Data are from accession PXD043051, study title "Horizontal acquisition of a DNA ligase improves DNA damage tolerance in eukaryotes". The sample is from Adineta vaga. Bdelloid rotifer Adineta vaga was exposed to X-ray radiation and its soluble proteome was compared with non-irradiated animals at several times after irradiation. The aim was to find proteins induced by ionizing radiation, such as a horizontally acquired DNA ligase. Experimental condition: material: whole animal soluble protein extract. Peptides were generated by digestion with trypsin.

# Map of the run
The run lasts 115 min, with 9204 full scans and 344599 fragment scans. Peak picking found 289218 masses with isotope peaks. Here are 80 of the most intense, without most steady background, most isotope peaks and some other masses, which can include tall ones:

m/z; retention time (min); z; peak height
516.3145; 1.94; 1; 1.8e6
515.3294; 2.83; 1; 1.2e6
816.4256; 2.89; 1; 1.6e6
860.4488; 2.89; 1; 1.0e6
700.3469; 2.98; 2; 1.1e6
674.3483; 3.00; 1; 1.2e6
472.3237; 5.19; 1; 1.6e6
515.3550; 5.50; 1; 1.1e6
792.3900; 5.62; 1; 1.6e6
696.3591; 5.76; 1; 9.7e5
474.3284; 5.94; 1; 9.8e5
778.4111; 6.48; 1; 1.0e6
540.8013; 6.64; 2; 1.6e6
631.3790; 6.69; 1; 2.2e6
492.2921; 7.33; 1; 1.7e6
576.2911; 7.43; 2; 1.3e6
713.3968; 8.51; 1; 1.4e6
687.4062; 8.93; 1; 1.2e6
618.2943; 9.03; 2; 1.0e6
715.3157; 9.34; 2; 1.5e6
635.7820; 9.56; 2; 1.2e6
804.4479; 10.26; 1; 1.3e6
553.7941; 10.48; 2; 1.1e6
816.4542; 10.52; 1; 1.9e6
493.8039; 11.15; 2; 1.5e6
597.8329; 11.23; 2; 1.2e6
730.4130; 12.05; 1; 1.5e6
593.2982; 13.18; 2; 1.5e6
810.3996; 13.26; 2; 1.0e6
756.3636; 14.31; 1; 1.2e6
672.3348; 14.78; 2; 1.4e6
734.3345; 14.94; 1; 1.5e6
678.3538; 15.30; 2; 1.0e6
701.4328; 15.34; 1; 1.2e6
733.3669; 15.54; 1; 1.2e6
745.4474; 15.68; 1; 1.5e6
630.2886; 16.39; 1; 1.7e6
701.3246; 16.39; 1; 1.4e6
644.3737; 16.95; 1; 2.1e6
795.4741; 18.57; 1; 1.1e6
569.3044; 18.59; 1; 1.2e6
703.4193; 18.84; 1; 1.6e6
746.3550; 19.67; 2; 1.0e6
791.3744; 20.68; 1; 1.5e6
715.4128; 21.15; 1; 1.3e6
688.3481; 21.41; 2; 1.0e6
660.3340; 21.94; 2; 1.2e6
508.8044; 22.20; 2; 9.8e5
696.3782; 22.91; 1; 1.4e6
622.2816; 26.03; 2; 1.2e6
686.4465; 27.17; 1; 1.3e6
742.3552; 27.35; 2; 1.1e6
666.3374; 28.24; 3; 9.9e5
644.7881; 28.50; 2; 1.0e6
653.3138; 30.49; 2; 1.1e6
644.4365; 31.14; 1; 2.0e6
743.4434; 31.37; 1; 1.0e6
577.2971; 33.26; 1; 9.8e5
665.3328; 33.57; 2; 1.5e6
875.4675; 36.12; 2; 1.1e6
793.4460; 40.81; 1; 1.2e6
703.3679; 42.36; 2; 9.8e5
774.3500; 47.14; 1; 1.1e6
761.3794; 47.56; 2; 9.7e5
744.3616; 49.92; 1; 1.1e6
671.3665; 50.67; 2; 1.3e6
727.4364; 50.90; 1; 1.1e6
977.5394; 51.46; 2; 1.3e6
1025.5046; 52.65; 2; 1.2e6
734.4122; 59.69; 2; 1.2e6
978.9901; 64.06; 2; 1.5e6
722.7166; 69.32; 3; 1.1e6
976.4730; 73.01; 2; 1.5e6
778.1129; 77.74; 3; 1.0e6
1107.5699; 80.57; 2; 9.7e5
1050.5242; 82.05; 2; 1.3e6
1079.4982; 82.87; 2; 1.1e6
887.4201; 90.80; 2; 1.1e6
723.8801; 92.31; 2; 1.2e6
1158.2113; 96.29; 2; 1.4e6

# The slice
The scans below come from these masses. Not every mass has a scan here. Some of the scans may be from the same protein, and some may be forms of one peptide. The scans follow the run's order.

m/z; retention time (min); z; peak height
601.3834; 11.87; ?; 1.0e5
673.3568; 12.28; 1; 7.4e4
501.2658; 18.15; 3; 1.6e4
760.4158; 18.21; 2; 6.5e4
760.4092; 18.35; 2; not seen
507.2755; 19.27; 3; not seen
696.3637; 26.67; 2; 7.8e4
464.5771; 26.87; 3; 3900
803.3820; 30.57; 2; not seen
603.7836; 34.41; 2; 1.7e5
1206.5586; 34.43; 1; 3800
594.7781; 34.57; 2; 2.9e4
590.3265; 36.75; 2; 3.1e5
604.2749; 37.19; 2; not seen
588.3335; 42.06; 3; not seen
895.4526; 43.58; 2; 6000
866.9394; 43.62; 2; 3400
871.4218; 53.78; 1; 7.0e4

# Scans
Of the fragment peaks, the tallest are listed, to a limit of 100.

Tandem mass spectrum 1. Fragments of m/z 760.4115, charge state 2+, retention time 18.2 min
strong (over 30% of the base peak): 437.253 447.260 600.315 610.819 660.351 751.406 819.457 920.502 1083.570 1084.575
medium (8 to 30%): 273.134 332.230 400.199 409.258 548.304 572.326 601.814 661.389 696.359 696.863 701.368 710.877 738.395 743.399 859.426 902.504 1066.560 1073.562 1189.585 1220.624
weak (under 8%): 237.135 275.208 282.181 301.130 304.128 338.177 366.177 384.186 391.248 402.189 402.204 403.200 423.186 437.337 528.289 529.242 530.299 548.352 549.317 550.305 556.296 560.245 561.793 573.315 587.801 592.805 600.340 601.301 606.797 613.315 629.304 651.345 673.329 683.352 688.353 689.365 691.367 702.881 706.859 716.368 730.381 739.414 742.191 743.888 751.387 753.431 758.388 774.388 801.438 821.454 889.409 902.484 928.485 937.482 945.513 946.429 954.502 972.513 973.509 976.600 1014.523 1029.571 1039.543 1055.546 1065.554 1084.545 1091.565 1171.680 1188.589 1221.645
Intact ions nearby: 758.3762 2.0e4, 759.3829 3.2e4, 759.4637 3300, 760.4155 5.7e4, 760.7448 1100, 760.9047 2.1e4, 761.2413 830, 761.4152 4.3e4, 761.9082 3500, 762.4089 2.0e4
What each peak is: 610.82 [y(11)++]; 751.41 [p-H2O++]; 437.25 [b(4)+]; 920.50 [y(9)+]; 447.26 [y(4)+]; 1084.58 [y(10)+ M+1]; 600.32 [b(5)+]; 819.46 [y(8)+]; 1083.57 [y(10)+]; 660.35 [y(12)++]; 409.26 [a(4)+]; 548.30 [y(5)+]; 710.88 [y(13)++]; 332.23 [y(3)+]; 601.81 [y(11)-H2O++]; 1220.62 [y(11)+]; 701.37 [b(6)+]; 661.39 [y(6)+]; 1073.56 [b(10)+]; 902.50 [y(9)-H2O+]; 859.43 [b(8)+]; 273.13 [internal HY-CO]; 400.20 [internal VHY]; 1066.56 [y(10)-H2O+ M+1]; 275.21 [y(2)+]; 1065.55 [y(10)-H2O+]; 301.13 [internal HY]; 683.35 [b(6)-H2O+]; 282.18 [b(3)-H2O+]; 1188.59 [b(11)+]; 954.50 [b(9)-H2O+]; 801.44 [y(8)-H2O+]; 1055.55 [b(10)-H2O+]; 973.51 [b(9)+ M+1]; 651.35 [y(12)-H2O++]; 972.51 [b(9)+]; 237.14 [internal VH]; 423.19 [internal YTGT]; 530.30 [y(5)-H2O+]; 758.39 [b(7)+]
Best hit: VTVHYTGTLTN(deam)GKK
Confidence: near certain
Close rivals: -

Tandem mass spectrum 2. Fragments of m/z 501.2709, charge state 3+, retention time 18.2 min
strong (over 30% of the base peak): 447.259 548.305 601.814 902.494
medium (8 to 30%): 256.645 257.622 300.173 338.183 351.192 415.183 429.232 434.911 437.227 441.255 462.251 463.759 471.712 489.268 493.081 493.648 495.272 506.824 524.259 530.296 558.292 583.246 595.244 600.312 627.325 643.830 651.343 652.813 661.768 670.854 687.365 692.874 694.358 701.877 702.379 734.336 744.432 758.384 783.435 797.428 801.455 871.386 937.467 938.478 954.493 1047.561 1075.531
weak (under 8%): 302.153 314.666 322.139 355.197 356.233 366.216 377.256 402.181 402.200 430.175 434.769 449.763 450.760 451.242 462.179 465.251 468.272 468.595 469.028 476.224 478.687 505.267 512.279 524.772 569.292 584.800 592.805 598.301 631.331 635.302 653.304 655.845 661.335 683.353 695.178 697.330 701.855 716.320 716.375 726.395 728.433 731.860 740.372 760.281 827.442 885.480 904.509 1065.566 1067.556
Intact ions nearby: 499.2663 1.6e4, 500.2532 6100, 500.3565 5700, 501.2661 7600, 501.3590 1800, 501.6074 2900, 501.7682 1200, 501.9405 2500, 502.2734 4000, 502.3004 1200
Compared with scan 1, the neutral mass is about 18.02 Da lighter. Shared peaks include scan 1's b(5)+ and b(7)+. Shifted by that mass, divided by the ion's charge: scan 1's y(5)+ to 530.30, y(8)+ to 801.46, y(9)+ to 902.49, y(10)+ to 1065.57, y(11)++ to 601.81.
What each peak is: 601.81 [y(11)++]; 902.49 [y(9)+]; 801.46 [y(8)+]; 530.30 [y(5)+]; 702.38 [y(13)++ M+1]; 783.44 [y(8)-H2O+]; 758.38 [b(7)+]; 651.34 [y(12)++]; 701.88 [y(13)++]; 256.65 [y(5)-H2O++]; 692.87 [y(13)-H2O++]; 600.31 [b(5)+]; 495.27 [p-H2O+++]; 744.43 [y(7)+]; 338.18 [internal TVH]; 1047.56 [y(10)-H2O+]; 954.49 [b(9)-H2O+]; 322.14 [internal YTG]; 740.37 [b(7)-H2O+]; 683.35 [b(6)-H2O+]; 885.48 [y(9)-NH3+]; 1065.57 [y(10)+]; 524.77 [y(10)-NH3++]; 512.28 [y(5)-H2O+]; 402.18 [internal HYT]; 592.81 [y(11)-H2O++]
Best hit: VTVHYTGTLTN(-nh3)GKK
Confidence: likely
Close rivals: -

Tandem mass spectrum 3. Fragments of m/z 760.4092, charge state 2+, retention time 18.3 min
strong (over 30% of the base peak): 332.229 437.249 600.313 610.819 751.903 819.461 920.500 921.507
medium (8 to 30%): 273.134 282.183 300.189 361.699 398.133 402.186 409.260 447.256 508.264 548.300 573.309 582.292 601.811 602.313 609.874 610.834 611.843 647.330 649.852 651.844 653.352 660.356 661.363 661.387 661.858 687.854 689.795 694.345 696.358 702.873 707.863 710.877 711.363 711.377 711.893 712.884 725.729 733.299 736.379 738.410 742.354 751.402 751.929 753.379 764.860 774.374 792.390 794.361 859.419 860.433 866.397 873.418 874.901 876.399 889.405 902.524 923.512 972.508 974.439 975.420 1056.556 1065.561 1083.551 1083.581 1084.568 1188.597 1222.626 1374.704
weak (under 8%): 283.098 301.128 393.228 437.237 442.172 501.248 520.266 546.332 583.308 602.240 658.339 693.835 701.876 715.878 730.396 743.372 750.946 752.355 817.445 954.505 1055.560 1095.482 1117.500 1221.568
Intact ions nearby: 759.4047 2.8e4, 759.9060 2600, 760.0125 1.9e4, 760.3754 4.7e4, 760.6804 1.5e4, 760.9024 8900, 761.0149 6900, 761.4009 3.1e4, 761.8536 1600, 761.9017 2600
Same precursor as scan 1 and at about the same time. Recurring here: that scan's y(5)+, y(6)+, y(8)+, y(9)+, y(10)+, y(11)++, y(12)++ and y(13)++.
What each peak is: 610.82 [y(11)++]; 819.46 [y(8)+]; 332.23 [y(3)+]; 920.50 [y(9)+]; 437.25 [b(4)+]; 751.90 [p-NH3++]; 600.31 [b(5)+]; 711.38 [y(13)++ M+1]; 751.40 [p-H2O++]; 447.26 [y(4)+]; 602.31 [y(11)-NH3++]; 548.30 [y(5)+]; 710.88 [y(13)++]; 859.42 [b(8)+]; 1083.58 [y(10)+]; 661.39 [y(6)+]; 660.36 [y(12)++]; 273.13 [internal HY-CO]; 1188.60 [b(11)+]; 582.29 [b(5)-H2O+]; 1065.56 [y(10)-H2O+]; 601.81 [y(11)-H2O++]; 300.19 [b(3)+]; 972.51 [b(9)+]; 651.84 [y(12)-NH3++]; 1056.56 [b(10)-H2O+ M+1]; 282.18 [b(3)-H2O+]; 301.13 [internal HY]; 954.51 [b(9)-H2O+]; 1055.56 [b(10)-H2O+]; 701.88 [y(13)-H2O++]; 501.25 [internal TVHY]
Best hit: VTVHYTGTLTN(deam)GKK
Confidence: near certain
Close rivals: -

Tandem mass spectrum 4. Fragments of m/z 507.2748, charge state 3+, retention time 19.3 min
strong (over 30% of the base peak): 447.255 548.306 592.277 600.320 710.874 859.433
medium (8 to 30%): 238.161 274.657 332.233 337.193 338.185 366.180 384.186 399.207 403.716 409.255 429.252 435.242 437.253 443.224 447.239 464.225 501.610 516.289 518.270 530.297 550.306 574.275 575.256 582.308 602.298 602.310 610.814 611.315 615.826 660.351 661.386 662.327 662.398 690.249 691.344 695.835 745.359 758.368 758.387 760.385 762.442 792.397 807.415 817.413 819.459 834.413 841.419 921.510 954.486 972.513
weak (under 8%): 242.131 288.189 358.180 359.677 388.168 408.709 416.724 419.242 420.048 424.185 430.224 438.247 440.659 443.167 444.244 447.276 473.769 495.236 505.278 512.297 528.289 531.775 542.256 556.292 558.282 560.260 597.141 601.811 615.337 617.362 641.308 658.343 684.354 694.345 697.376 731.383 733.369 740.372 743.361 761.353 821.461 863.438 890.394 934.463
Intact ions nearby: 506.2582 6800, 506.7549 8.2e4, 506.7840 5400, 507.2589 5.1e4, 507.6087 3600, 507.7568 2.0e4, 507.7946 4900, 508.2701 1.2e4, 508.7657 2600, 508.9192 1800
Same neutral mass as scan 3, at another charge. Recurring here: that scan's y(3)+, y(4)+, y(5)+, y(6)+, y(8)+, y(11)++, y(12)++ and y(13)++.
What each peak is: 548.31 [y(5)+]; 859.43 [b(8)+]; 600.32 [b(5)+]; 710.87 [y(13)++]; 447.26 [y(4)+]; 661.39 [y(6)+]; 841.42 [b(8)-H2O+]; 758.39 [b(7)+]; 437.25 [b(4)+]; 332.23 [y(3)+]; 610.81 [y(11)++]; 819.46 [y(8)+]; 409.26 [a(4)+]; 338.19 [internal TVH]; 274.66 [y(5)++]; 582.31 [b(5)-H2O+]; 660.35 [y(12)++]; 954.49 [b(9)-H2O+]; 972.51 [b(9)+]; 530.30 [y(5)-H2O+]; 602.30 [y(11)-NH3++]; 602.31 [y(11)-H2O++ M+1]; 762.44 [y(7)+]; 528.29 [b(10)-H2O++]; 601.81 [y(11)-H2O++]; 740.37 [b(7)-H2O+]; 419.24 [b(4)-H2O+]; 430.22 [b(8)++]
Best hit: VTVHYTGTLTN(deam)GKK
Confidence: very likely
Close rivals: -

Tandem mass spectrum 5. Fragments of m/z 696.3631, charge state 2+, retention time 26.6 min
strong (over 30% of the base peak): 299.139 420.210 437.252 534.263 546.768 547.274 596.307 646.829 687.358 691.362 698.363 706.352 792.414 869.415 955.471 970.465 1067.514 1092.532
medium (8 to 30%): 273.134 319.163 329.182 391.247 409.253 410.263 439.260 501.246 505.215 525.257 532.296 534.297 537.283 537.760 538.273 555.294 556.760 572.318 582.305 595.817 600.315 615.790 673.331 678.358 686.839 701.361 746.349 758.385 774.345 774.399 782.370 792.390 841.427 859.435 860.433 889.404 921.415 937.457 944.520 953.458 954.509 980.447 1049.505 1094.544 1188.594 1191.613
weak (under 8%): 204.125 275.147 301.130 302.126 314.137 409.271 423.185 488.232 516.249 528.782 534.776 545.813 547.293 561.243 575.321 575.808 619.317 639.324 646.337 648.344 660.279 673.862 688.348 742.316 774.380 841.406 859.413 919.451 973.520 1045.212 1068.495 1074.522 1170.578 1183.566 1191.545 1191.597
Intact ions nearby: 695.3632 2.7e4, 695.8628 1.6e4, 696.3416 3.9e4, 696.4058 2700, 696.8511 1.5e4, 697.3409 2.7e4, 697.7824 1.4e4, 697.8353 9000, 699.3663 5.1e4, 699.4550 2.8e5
Relative to scan 4, this peptide measures about 128.09 Da lighter. Recurring here: that scan's b(4)+, b(5)+, b(7)+ and b(8)+. Shifted by that mass, divided by the ion's charge: that scan's y(4)+ to 319.16 (y(3)+ here), y(5)+ to 420.21 (y(4)+ here), y(8)+ to 691.36 (y(7)+ here), y(11)++ to 546.77 (y(10)++ here), y(12)++ to 596.31 (y(11)++ here).
What each peak is: 955.47 [y(9)+]; 547.27 [y(10)++ M+1]; 792.41 [y(8)+]; 546.77 [y(10)++]; 1092.53 [y(10)+]; 596.31 [y(11)++]; 420.21 [y(4)+]; 691.36 [y(7)+]; 646.83 [y(12)++]; 687.36 [p-H2O++]; 437.25 [b(4)+]; 600.32 [b(5)+]; 572.32 [a(5)+]; 701.36 [b(6)+]; 758.39 [b(7)+]; 537.76 [y(10)-H2O++]; 582.31 [b(5)-H2O+]; 319.16 [y(3)+]; 954.51 [b(9)-H2O+]; 937.46 [y(9)-H2O+]; 501.25 [internal TVHY]; 859.44 [b(8)+]; 537.28 [b(10)++]; 841.43 [b(8)-H2O+]; 774.40 [y(8)-H2O+]; 273.13 [internal HY-CO]; 1188.59 [b(11)+]; 1191.60 [y(11)+]; 1170.58 [b(11)-H2O+]; 1074.52 [y(10)-H2O+]; 301.13 [internal HY]
Best hit: VTVHYTGTLTN(deam)GK
Confidence: near certain
Close rivals: -

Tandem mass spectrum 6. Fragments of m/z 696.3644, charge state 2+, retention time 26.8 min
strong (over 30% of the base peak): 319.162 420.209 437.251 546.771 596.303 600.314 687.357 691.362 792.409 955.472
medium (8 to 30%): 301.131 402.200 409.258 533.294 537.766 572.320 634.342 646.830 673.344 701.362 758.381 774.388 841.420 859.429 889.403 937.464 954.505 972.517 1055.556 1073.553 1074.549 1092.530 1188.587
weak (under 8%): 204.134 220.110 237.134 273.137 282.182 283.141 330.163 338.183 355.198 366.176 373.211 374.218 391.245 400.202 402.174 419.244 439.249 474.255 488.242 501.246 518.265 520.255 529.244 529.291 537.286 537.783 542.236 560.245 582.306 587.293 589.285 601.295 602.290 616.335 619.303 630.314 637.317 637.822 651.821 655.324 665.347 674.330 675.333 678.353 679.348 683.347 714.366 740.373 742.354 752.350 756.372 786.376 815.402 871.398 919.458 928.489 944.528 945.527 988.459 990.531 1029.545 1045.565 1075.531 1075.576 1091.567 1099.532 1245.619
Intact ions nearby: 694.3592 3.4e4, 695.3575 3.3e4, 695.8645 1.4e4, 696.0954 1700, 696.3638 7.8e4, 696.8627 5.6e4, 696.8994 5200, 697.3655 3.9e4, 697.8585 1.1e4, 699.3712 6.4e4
Same precursor as scan 5 and at about the same time. The peaks in common include that scan's y(4)+, y(7)+, y(8)+, y(9)+, y(10)+, y(10)++, y(11)++ and y(12)++.
What each peak is: 546.77 [y(10)++]; 955.47 [y(9)+]; 792.41 [y(8)+]; 437.25 [b(4)+]; 600.31 [b(5)+]; 687.36 [p-H2O++]; 319.16 [y(3)+]; 691.36 [y(7)+]; 596.30 [y(11)++]; 420.21 [y(4)+]; 646.83 [y(12)++]; 1092.53 [y(10)+]; 409.26 [a(4)+]; 859.43 [b(8)+]; 673.34 [y(7)-H2O+]; 1188.59 [b(11)+]; 701.36 [b(6)+]; 937.46 [y(9)-H2O+]; 572.32 [a(5)+]; 954.51 [b(9)-H2O+]; 533.29 [y(5)+]; 972.52 [b(9)+]; 841.42 [b(8)-H2O+]; 758.38 [b(7)+]; 634.34 [y(6)+]; 537.77 [y(10)-H2O++]; 1055.56 [b(10)-H2O+]; 402.20 [y(4)-H2O+]; 301.13 [internal HY]; 1073.55 [b(10)+]; 501.25 [internal TVHY]; 637.82 [y(12)-H2O++]; 582.31 [b(5)-H2O+]; 237.13 [internal VH]; 282.18 [b(3)-H2O+]; 683.35 [b(6)-H2O+]; 338.18 [internal TVH]; 740.37 [b(7)-H2O+]; 204.13 [y(2)+]; 616.34 [y(6)-H2O+]; 402.17 [internal HYT]; 373.21 [internal TGTL]; 273.14 [internal HY-CO]; 537.78 [b(10)++ M+1]; 1245.62 [b(12)+]; 1045.57 [a(10)+]; 419.24 [b(4)-H2O+]; 330.16 [internal LTN(deam)]; 587.29 [y(11)-H2O++]; 674.33 [y(7)-NH3+]; 537.29 [b(10)++]
Best hit: VTVHYTGTLTN(deam)GK
Confidence: near certain
Close rivals: -

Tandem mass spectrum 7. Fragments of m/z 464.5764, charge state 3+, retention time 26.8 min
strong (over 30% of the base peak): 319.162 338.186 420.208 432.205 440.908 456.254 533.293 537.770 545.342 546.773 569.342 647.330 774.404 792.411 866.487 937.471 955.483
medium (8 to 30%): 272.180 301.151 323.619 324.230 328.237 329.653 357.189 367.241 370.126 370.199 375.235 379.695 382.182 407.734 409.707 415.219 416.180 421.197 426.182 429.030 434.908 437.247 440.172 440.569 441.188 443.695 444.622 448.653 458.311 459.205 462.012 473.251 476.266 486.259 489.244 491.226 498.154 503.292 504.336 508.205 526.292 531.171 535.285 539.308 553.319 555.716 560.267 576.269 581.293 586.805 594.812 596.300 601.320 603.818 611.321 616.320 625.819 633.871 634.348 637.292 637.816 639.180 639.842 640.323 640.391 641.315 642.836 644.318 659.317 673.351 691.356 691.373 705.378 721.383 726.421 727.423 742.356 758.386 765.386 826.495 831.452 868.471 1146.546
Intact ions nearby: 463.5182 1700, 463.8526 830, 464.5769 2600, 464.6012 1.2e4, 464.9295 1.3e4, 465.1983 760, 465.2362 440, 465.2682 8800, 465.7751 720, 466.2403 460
Same neutral mass as scan 5, at another charge and at about the same time. Shared peaks include that scan's b(7)+, y(3)+, y(4)+, y(7)+, y(8)+, y(9)+, y(10)++ and y(11)++.
What each peak is: 546.77 [y(10)++]; 319.16 [y(3)+]; 533.29 [y(5)+]; 420.21 [y(4)+]; 792.41 [y(8)+]; 955.48 [y(9)+]; 537.77 [y(10)-H2O++]; 774.40 [y(8)-H2O+]; 937.47 [y(9)-H2O+]; 691.36 [y(7)+]; 379.70 [b(7)++]; 637.82 [y(12)-H2O++]; 758.39 [b(7)+]; 616.32 [y(6)-H2O+]; 596.30 [y(11)++]; 301.15 [y(3)-H2O+]; 634.35 [y(6)+]; 437.25 [b(4)+]; 673.35 [y(7)-H2O+]
Best hit: VTVHYTGTLTN(deam)GK
Confidence: very likely
Close rivals: -

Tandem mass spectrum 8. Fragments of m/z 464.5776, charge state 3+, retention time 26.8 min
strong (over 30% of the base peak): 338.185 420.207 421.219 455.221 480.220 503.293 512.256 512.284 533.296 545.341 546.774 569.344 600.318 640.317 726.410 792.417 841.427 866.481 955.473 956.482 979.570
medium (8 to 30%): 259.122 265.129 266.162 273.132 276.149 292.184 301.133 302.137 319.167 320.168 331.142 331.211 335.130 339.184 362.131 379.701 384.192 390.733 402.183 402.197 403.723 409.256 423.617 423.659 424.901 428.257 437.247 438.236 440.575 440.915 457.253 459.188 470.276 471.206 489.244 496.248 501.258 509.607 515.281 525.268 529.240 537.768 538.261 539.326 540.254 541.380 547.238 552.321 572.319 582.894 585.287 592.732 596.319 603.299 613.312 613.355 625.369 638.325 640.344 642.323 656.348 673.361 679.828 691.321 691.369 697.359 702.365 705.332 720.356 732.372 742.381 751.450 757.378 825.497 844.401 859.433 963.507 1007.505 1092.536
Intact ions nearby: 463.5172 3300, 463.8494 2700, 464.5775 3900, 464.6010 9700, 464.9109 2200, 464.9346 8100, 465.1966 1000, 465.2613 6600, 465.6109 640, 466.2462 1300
The same neutral mass as scan 5, in a different charge state and at about the same time. Recurring here: scan 5's y(3)+, y(4)+, y(7)+, y(8)+, y(9)+, y(10)+, y(10)++ and y(11)++.
What each peak is: 420.21 [y(4)+]; 546.77 [y(10)++]; 792.42 [y(8)+]; 338.19 [internal TVH]; 421.22 [b(8)-H2O++]; 533.30 [y(5)+]; 955.47 [y(9)+]; 600.32 [b(5)+]; 841.43 [b(8)-H2O+]; 691.37 [y(7)+]; 673.36 [y(7)-H2O+]; 302.14 [y(3)-NH3+]; 319.17 [y(3)+]; 1092.54 [y(10)+]; 437.25 [b(4)+]; 515.28 [y(5)-H2O+]; 638.33 [y(12)-NH3++]; 572.32 [a(5)+]; 402.20 [y(4)-H2O+]; 596.32 [y(11)++]; 859.43 [b(8)+]; 379.70 [b(7)++]; 409.26 [a(4)+]; 537.77 [y(10)-H2O++]; 538.26 [y(10)-NH3++]
Best hit: VTVHYTGTLTN(deam)GK
Confidence: very likely
Close rivals: -

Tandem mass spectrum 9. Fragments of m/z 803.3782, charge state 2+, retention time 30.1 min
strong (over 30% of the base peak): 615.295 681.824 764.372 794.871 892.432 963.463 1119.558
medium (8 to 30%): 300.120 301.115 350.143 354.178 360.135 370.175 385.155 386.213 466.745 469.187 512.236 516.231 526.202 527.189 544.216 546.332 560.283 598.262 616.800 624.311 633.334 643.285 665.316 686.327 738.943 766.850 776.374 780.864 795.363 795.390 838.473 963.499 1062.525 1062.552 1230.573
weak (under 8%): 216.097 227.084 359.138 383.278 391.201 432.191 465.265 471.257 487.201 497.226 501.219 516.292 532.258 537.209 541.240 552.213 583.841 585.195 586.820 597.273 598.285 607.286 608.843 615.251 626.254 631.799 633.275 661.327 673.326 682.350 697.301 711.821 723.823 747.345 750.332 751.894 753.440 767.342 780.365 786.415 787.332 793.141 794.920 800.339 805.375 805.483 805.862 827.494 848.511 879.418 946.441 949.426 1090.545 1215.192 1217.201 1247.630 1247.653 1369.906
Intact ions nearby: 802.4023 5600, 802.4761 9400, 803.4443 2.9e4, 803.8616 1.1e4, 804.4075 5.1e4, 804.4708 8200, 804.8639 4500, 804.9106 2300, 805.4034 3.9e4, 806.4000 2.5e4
What each peak is: 963.46 [y(8)+]; 1119.56 [y(10)+]; 681.82 [y(12)++]; 892.43 [y(7)+]; 794.87 [p-NH3++]; 764.37 [y(6)+]; 633.33 [y(5)+]; 560.28 [y(10)++]; 643.29 [b(6)+]; 624.31 [y(11)++]; 301.12 [internal DQG]; 544.22 [b(5)+]; 1062.53 [y(9)+]; 526.20 [b(5)-H2O+]; 469.19 [b(4)-H2O+]; 1230.57 [y(11)-NH3+]; 527.19 [b(5)-NH3+]; 359.14 [b(3)+]; 946.44 [y(8)-NH3+]; 487.20 [b(4)+]; 626.25 [b(6)-NH3+]; 1247.63 [y(11)+]; 747.35 [y(6)-NH3+]; 697.30 [b(7)-NH3+]; 532.26 [internal QMSK(cam)]
Best hit: GWDQGVAQMSK(cam)GER
Confidence: likely
Close rivals: GWDQGVAQMSKGE(cam)R, long shot
The peaks do not settle the modification site.

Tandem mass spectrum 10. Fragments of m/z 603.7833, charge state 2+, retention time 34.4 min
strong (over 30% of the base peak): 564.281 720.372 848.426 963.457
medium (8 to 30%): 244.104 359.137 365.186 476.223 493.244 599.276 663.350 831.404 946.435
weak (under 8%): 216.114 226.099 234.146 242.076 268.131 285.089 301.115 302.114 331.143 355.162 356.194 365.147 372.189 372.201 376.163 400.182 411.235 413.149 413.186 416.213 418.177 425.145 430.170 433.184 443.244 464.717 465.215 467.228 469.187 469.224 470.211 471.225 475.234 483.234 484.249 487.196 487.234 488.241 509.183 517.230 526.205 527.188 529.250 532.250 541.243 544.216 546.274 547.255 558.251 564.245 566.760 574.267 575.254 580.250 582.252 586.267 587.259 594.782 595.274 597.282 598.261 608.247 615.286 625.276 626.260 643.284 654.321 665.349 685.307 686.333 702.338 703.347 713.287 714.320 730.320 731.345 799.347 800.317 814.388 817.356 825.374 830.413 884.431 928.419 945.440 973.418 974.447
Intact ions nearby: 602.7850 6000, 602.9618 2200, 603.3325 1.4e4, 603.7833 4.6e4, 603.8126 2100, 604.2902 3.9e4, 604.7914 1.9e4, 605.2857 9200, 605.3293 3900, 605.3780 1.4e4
What each peak is: 720.37 [y(7)+]; 963.46 [y(9)+]; 564.28 [y(5)+]; 848.43 [y(8)+]; 831.40 [y(8)-NH3+]; 365.19 [y(3)+]; 663.35 [y(6)+]; 493.24 [y(4)+]; 946.44 [y(9)-NH3+]; 359.14 [b(3)+]; 216.11 [a(2)+]; 475.23 [y(4)-H2O+]; 400.18 [internal DQGV]; 830.41 [y(8)-H2O+]; 301.12 [internal DQG]; 945.44 [y(9)-H2O+]; 703.35 [y(7)-NH3+]; 544.22 [b(5)+]; 615.29 [a(6)+]; 234.15 [y(2)+]; 487.20 [b(4)+]; 302.11 [internal WD]; 527.19 [b(5)-NH3+]; 566.76 [y(10)-NH3++]; 469.19 [b(4)-H2O+]; 547.26 [y(5)-NH3+]; 643.28 [b(6)+]; 626.26 [b(6)-NH3+]; 714.32 [b(7)+]; 526.21 [b(5)-H2O+]; 594.78 [p-H2O++]; 356.19 [internal QGVA]; 625.28 [b(6)-H2O+]; 331.14 [a(3)+]; 430.17 [internal WDQ]; 595.27 [p-NH3++]; 546.27 [y(5)-H2O+]; 973.42 [b(9)+]; 418.18 [internal AQMS]; 226.10 [b(2)-H2O+]
Best hit: GWDQGVAQMSK
Confidence: near certain
Close rivals: -

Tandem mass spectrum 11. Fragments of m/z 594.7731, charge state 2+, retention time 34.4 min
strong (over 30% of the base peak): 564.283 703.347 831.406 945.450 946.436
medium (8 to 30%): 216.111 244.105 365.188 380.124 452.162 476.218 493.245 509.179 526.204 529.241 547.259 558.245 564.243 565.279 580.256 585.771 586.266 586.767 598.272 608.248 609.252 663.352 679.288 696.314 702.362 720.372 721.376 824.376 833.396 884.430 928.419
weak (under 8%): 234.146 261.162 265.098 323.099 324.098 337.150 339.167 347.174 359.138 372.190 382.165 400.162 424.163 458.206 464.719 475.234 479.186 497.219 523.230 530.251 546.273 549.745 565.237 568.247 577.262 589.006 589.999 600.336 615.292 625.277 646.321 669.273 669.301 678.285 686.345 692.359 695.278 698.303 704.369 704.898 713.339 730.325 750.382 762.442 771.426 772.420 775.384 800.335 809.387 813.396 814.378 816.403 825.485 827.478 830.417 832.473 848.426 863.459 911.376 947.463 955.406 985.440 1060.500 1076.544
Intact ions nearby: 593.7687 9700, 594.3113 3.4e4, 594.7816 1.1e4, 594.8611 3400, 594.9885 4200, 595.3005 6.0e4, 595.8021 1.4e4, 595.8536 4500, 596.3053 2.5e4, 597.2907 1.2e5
Compared with scan 10, this peptide measures about 18.02 Da lighter. Shared peaks include that scan's y(2)+, y(3)+, y(4)+, y(5)+, y(6)+, y(7)+ and y(8)+. Shifted by that mass: scan 10's b(5)+ to 526.20, b(6)+ to 625.28, b(7)+ to 696.31, b(9)+ to 955.41, y(9)+ to 945.45.
What each peak is: 564.28 [y(5)+]; 831.41 [y(8)-NH3+]; 703.35 [y(7)-NH3+]; 945.45 [y(9)+]; 547.26 [y(5)-NH3+]; 663.35 [y(6)+]; 928.42 [y(9)-NH3+]; 586.77 [p-NH3++ M+1]; 586.27 [p-NH3++]; 244.11 [b(2)+]; 365.19 [y(3)+]; 720.37 [y(7)+]; 824.38 [b(8)+]; 476.22 [y(4)-NH3+]; 509.18 [b(5)-NH3+]; 702.36 [y(7)-H2O+]; 493.25 [y(4)+]; 216.11 [a(2)+]; 679.29 [b(7)-NH3+]; 526.20 [b(5)+]; 585.77 [p-H2O++]; 696.31 [b(7)+]; 608.25 [b(6)-NH3+]; 452.16 [b(4)-NH3+]; 475.23 [y(4)-H2O+]; 234.15 [y(2)+]; 848.43 [y(8)+]; 646.32 [y(6)-NH3+]; 546.27 [y(5)-H2O+]; 464.72 [y(9)-NH3++]; 830.42 [y(8)-H2O+]; 625.28 [b(6)+]; 347.17 [y(3)-H2O+]; 955.41 [b(9)+]
Best hit: GWD(-h2o)QGVAQMSK
Confidence: very likely
Close rivals: -

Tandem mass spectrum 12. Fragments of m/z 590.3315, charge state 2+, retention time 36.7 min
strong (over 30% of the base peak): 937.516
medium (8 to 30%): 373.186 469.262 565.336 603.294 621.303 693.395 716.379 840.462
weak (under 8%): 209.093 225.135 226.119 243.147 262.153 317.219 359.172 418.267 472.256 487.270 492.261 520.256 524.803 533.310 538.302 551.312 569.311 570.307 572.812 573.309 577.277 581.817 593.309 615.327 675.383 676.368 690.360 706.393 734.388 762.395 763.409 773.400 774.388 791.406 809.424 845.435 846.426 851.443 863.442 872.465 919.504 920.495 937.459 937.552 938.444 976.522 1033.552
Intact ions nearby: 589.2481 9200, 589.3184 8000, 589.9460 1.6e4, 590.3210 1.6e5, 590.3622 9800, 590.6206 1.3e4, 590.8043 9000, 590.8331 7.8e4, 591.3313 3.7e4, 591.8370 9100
What each peak is: 937.52 [y(8)+]; 840.46 [y(7)+]; 469.26 [y(8)++]; 565.34 [y(5)+]; 693.40 [y(6)+]; 373.19 [b(6)-NH3++]; 621.30 [internal PFQFT]; 418.27 [y(4)+]; 734.39 [internal PFQFTL]; 520.26 [internal PFQF]; 533.31 [y(9)++]; 581.82 [p-NH3++]; 919.50 [y(8)-H2O+]; 676.37 [y(6)-NH3+]; 226.12 [b(2)-NH3+]; 920.50 [y(8)-NH3+]; 317.22 [y(3)+]; 863.44 [b(7)+]; 243.15 [b(2)+]; 675.38 [y(6)-H2O+]; 976.52 [b(8)+]; 225.14 [b(2)-H2O+]; 615.33 [b(5)+]; 845.44 [b(7)-H2O+]; 487.27 [b(4)+]; 762.40 [b(6)+]; 1033.55 [b(9)+]
Best hit: NKPFQFTLGK
Confidence: near certain
Close rivals: -

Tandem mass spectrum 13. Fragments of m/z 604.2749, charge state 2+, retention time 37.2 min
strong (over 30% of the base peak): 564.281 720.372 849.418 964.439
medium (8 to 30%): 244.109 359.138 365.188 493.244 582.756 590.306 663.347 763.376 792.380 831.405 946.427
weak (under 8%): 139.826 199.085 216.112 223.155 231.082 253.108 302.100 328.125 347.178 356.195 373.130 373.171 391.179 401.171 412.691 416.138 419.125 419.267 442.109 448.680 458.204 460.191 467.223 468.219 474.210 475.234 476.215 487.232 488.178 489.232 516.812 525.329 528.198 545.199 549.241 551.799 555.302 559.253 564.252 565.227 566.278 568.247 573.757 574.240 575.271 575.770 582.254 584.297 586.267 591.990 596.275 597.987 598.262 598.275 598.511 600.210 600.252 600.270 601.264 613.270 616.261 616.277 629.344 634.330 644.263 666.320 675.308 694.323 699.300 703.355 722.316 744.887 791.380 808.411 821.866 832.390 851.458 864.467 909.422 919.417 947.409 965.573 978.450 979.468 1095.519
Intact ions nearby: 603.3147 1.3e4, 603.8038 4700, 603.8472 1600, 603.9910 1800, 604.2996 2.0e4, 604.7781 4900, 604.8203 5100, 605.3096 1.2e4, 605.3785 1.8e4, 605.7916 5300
Compared with scan 10, this peptide measures about 0.98 Da heavier. Recurring here: that scan's b(3)+, y(3)+, y(4)+, y(5)+, y(6)+ and y(7)+. Moved by the same mass: scan 10's b(4)+ to 488.18, b(5)+ to 545.20, b(6)+ to 644.26, y(8)+ to 849.42, y(9)+ to 964.44.
What each peak is: 964.44 [y(9)+]; 720.37 [y(7)+]; 564.28 [y(5)+]; 849.42 [y(8)+]; 359.14 [b(3)+]; 493.24 [y(4)+]; 663.35 [y(6)+]; 244.11 [b(2)+]; 831.41 [y(8)-H2O+]; 365.19 [y(3)+]; 946.43 [y(9)-H2O+]; 302.10 [internal DQ(deam)G]; 644.26 [b(6)+]; 947.41 [y(9)-NH3+]; 545.20 [b(5)+]; 474.21 [y(9)-NH3++]; 575.77 [y(10)++]; 476.22 [y(4)-NH3+]; 216.11 [a(2)+]; 347.18 [y(3)-H2O+]; 356.20 [internal GVAQ]; 475.23 [y(4)-H2O+]; 488.18 [b(4)+]; 832.39 [y(8)-NH3+]; 616.28 [a(6)+]; 703.36 [y(7)-NH3+]
Best hit: GWDQ(deam)GVAQMSK
Confidence: near certain
Close rivals: -

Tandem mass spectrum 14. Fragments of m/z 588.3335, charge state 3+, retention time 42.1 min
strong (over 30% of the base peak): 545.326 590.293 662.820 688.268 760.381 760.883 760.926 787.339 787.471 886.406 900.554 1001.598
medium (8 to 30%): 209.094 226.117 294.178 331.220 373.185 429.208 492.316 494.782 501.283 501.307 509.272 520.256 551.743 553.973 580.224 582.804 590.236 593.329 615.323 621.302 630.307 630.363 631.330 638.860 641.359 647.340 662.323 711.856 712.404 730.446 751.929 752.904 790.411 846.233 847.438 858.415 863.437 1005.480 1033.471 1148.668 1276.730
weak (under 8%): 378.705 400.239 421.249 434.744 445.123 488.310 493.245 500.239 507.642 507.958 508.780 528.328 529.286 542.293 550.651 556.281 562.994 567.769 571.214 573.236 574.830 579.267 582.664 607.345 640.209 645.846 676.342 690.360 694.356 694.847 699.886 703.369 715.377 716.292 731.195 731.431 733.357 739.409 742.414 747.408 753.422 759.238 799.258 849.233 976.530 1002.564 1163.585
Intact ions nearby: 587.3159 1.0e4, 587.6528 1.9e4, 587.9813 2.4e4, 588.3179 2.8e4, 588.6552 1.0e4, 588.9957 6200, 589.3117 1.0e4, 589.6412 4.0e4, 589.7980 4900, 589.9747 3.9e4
Compared with scan 12, the neutral mass is about 583.33 Da heavier. The peaks in common include that scan's b(5)+, b(7)+ and b(8)+. Shifted by that mass, divided by the ion's charge: that scan's y(3)+ to 900.55 (y(8)+ here), y(4)+ to 1001.60 (y(9)+ here), y(5)+ to 1148.67 (y(10)+ here), y(6)+ to 1276.73 (y(11)+ here), y(8)++ to 760.93 (y(13)++ here).
What each peak is: 760.93 [y(13)++]; 787.47 [y(7)+]; 900.55 [y(8)+]; 545.33 [y(5)+]; 1001.60 [y(9)+]; 373.19 [b(6)-NH3++]; 615.32 [b(5)+]; 712.40 [y(12)++]; 1148.67 [y(10)+]; 520.26 [internal PFQF]; 630.36 [y(11)-NH3++]; 863.44 [b(7)+]; 429.21 [internal GK(cam)GE]; 621.30 [internal PFQFT]; 226.12 [b(2)-NH3+]; 501.31 [y(9)++]; 501.28 [internal KPFQ]; 1276.73 [y(11)+]; 730.45 [y(6)+]; 751.93 [y(13)-H2O++]; 638.86 [y(11)++]; 582.66 [p-NH3+++]; 488.31 [y(4)+]; 976.53 [b(8)+]; 694.36 [b(12)-NH3++]; 574.83 [y(10)++]
Best hit: NKPFQFTLGK(cam)GEVIK
Confidence: very likely
Close rivals: -

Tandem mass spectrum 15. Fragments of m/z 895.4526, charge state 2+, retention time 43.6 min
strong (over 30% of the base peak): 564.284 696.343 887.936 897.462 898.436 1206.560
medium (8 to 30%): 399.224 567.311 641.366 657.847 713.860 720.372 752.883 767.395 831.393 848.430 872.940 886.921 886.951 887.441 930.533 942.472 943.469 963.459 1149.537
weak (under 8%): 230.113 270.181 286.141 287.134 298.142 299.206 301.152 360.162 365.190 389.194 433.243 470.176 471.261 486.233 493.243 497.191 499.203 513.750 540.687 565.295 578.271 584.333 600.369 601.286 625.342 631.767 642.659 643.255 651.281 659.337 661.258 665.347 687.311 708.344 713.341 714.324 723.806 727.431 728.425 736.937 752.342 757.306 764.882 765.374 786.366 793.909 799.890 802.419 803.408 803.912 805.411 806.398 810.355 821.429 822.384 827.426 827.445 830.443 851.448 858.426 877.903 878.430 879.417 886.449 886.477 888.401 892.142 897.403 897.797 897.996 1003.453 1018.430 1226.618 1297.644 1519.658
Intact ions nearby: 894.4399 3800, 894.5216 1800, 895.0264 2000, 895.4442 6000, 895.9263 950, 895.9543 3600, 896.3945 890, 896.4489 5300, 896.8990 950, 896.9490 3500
Compared with scan 10, the neutral mass is about 583.34 Da heavier. Shared peaks include scan 10's y(3)+, y(4)+, y(5)+, y(7)+, y(8)+ and y(9)+. Moved by the same mass: scan 10's b(3)+ to 942.47 (b(8)+ here), b(6)+ to 1226.62 (b(11)+ here), b(7)+ to 1297.64 (b(12)+ here).
What each peak is: 564.28 [y(5)+]; 1206.56 [y(11)+]; 696.34 [y(12)++]; 848.43 [y(8)+]; 641.37 [b(6)+]; 963.46 [y(9)+]; 752.88 [y(13)++]; 399.22 [b(4)+]; 720.37 [y(7)+]; 943.47 [b(8)+ M+1]; 942.47 [b(8)+]; 831.39 [y(8)-NH3+]; 567.31 [b(5)-NH3+]; 1149.54 [y(10)+]; 886.95 [p-H2O++ M+1]; 886.45 [p-H2O++]; 365.19 [y(3)+]; 802.42 [y(14)++]; 1226.62 [b(11)+]; 1297.64 [b(12)+]; 584.33 [b(5)+]; 286.14 [b(3)+]; 493.24 [y(4)+]; 827.45 [b(7)+]; 822.38 [b(15)++]; 793.91 [y(14)-NH3++]; 858.43 [y(15)-NH3++]
Best hit: GEVIK(cam)GWDQGVAQMSK
Confidence: very likely
Close rivals: -

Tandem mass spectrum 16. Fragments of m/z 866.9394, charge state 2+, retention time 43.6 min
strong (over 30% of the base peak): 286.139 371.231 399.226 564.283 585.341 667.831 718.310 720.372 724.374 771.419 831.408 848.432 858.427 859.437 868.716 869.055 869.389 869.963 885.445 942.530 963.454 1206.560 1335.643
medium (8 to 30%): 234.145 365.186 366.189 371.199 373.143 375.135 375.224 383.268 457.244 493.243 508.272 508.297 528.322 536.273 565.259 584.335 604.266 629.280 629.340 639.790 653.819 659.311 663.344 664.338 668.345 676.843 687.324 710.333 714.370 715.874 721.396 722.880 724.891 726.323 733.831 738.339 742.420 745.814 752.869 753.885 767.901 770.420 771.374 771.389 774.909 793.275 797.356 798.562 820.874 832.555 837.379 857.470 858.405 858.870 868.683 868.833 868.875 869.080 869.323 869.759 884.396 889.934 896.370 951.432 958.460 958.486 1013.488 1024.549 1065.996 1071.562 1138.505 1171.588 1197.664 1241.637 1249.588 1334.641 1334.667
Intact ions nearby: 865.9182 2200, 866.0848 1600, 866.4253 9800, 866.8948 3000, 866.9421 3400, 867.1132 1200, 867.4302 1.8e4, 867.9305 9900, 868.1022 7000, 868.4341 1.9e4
Compared with scan 15, this peptide measures about 57.03 Da lighter. The peaks in common include scan 15's b(4)+, y(3)+, y(4)+, y(5)+, y(7)+, y(8)+, y(9)+ and y(11)+. Shifted by that mass, divided by the ion's charge: scan 15's b(6)+ to 584.34, b(7)+ to 770.42, b(8)+ to 885.45, y(12)++ to 667.83, y(13)++ to 724.37.
What each peak is: 667.83 [y(12)++]; 564.28 [y(5)+]; 1206.56 [y(11)+]; 724.37 [y(13)++]; 286.14 [b(3)+]; 848.43 [y(8)+]; 399.23 [b(4)+]; 885.45 [b(8)+]; 720.37 [y(7)+]; 963.45 [y(9)+]; 371.23 [a(4)+]; 831.41 [y(8)-NH3+]; 858.43 [p-NH3++]; 742.42 [a(7)+]; 493.24 [y(4)+]; 365.19 [y(3)+]; 663.34 [y(6)+]; 1334.64 [y(12)+]; 584.34 [b(6)+]; 770.42 [b(7)+]; 234.15 [y(2)+]; 659.31 [y(12)-NH3++]
Best hit: GEVIKGWDQGVAQMSK
Confidence: near certain
Close rivals: -

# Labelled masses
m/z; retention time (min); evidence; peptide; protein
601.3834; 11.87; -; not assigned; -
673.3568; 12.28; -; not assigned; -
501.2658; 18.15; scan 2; VTVHYTGTLTN(-nh3)GKK (uncertain); peptidylprolyl isomerase (A0A815T4J7), if the peptide is right
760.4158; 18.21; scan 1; VTVHYTGTLTN(deam)GKK; peptidylprolyl isomerase (A0A815T4J7)
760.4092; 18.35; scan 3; VTVHYTGTLTN(deam)GKK; peptidylprolyl isomerase (A0A815T4J7)
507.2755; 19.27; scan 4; VTVHYTGTLTN(deam)GKK; peptidylprolyl isomerase (A0A815T4J7)
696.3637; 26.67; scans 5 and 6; VTVHYTGTLTN(deam)GK; peptidylprolyl isomerase (A0A815T4J7)
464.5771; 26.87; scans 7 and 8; VTVHYTGTLTN(deam)GK; peptidylprolyl isomerase (A0A815T4J7)
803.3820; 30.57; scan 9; GWDQGVAQMSK(cam)GER (uncertain); peptidylprolyl isomerase (A0A815T4J7), if the peptide is right
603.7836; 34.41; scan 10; GWDQGVAQMSK; peptidylprolyl isomerase (A0A815T4J7)
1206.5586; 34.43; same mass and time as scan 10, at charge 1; GWDQGVAQMSK; peptidylprolyl isomerase (A0A815T4J7)
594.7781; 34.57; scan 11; GWD(-h2o)QGVAQMSK; peptidylprolyl isomerase (A0A815T4J7)
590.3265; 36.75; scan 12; NKPFQFTLGK; peptidylprolyl isomerase (A0A815T4J7)
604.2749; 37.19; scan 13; GWDQ(deam)GVAQMSK; peptidylprolyl isomerase (A0A815T4J7)
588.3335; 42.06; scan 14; NKPFQFTLGK(cam)GEVIK; peptidylprolyl isomerase (A0A815T4J7)
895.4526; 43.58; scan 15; GEVIK(cam)GWDQGVAQMSK; peptidylprolyl isomerase (A0A815T4J7)
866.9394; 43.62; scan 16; GEVIKGWDQGVAQMSK; peptidylprolyl isomerase (A0A815T4J7)
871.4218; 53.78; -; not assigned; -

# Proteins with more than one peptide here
- Scans 1, 3, 4, 5, 6, 7, 8, 10, 11, 12, 13, 14, 15 and 16: 6 peptides of peptidylprolyl isomerase (BJG266_LOCUS43094, A0A815T4J7, Adineta steineri). These scans cover residues 24-37 and 45-70 of its 110 residues. Scans 2 and 9 may belong here too.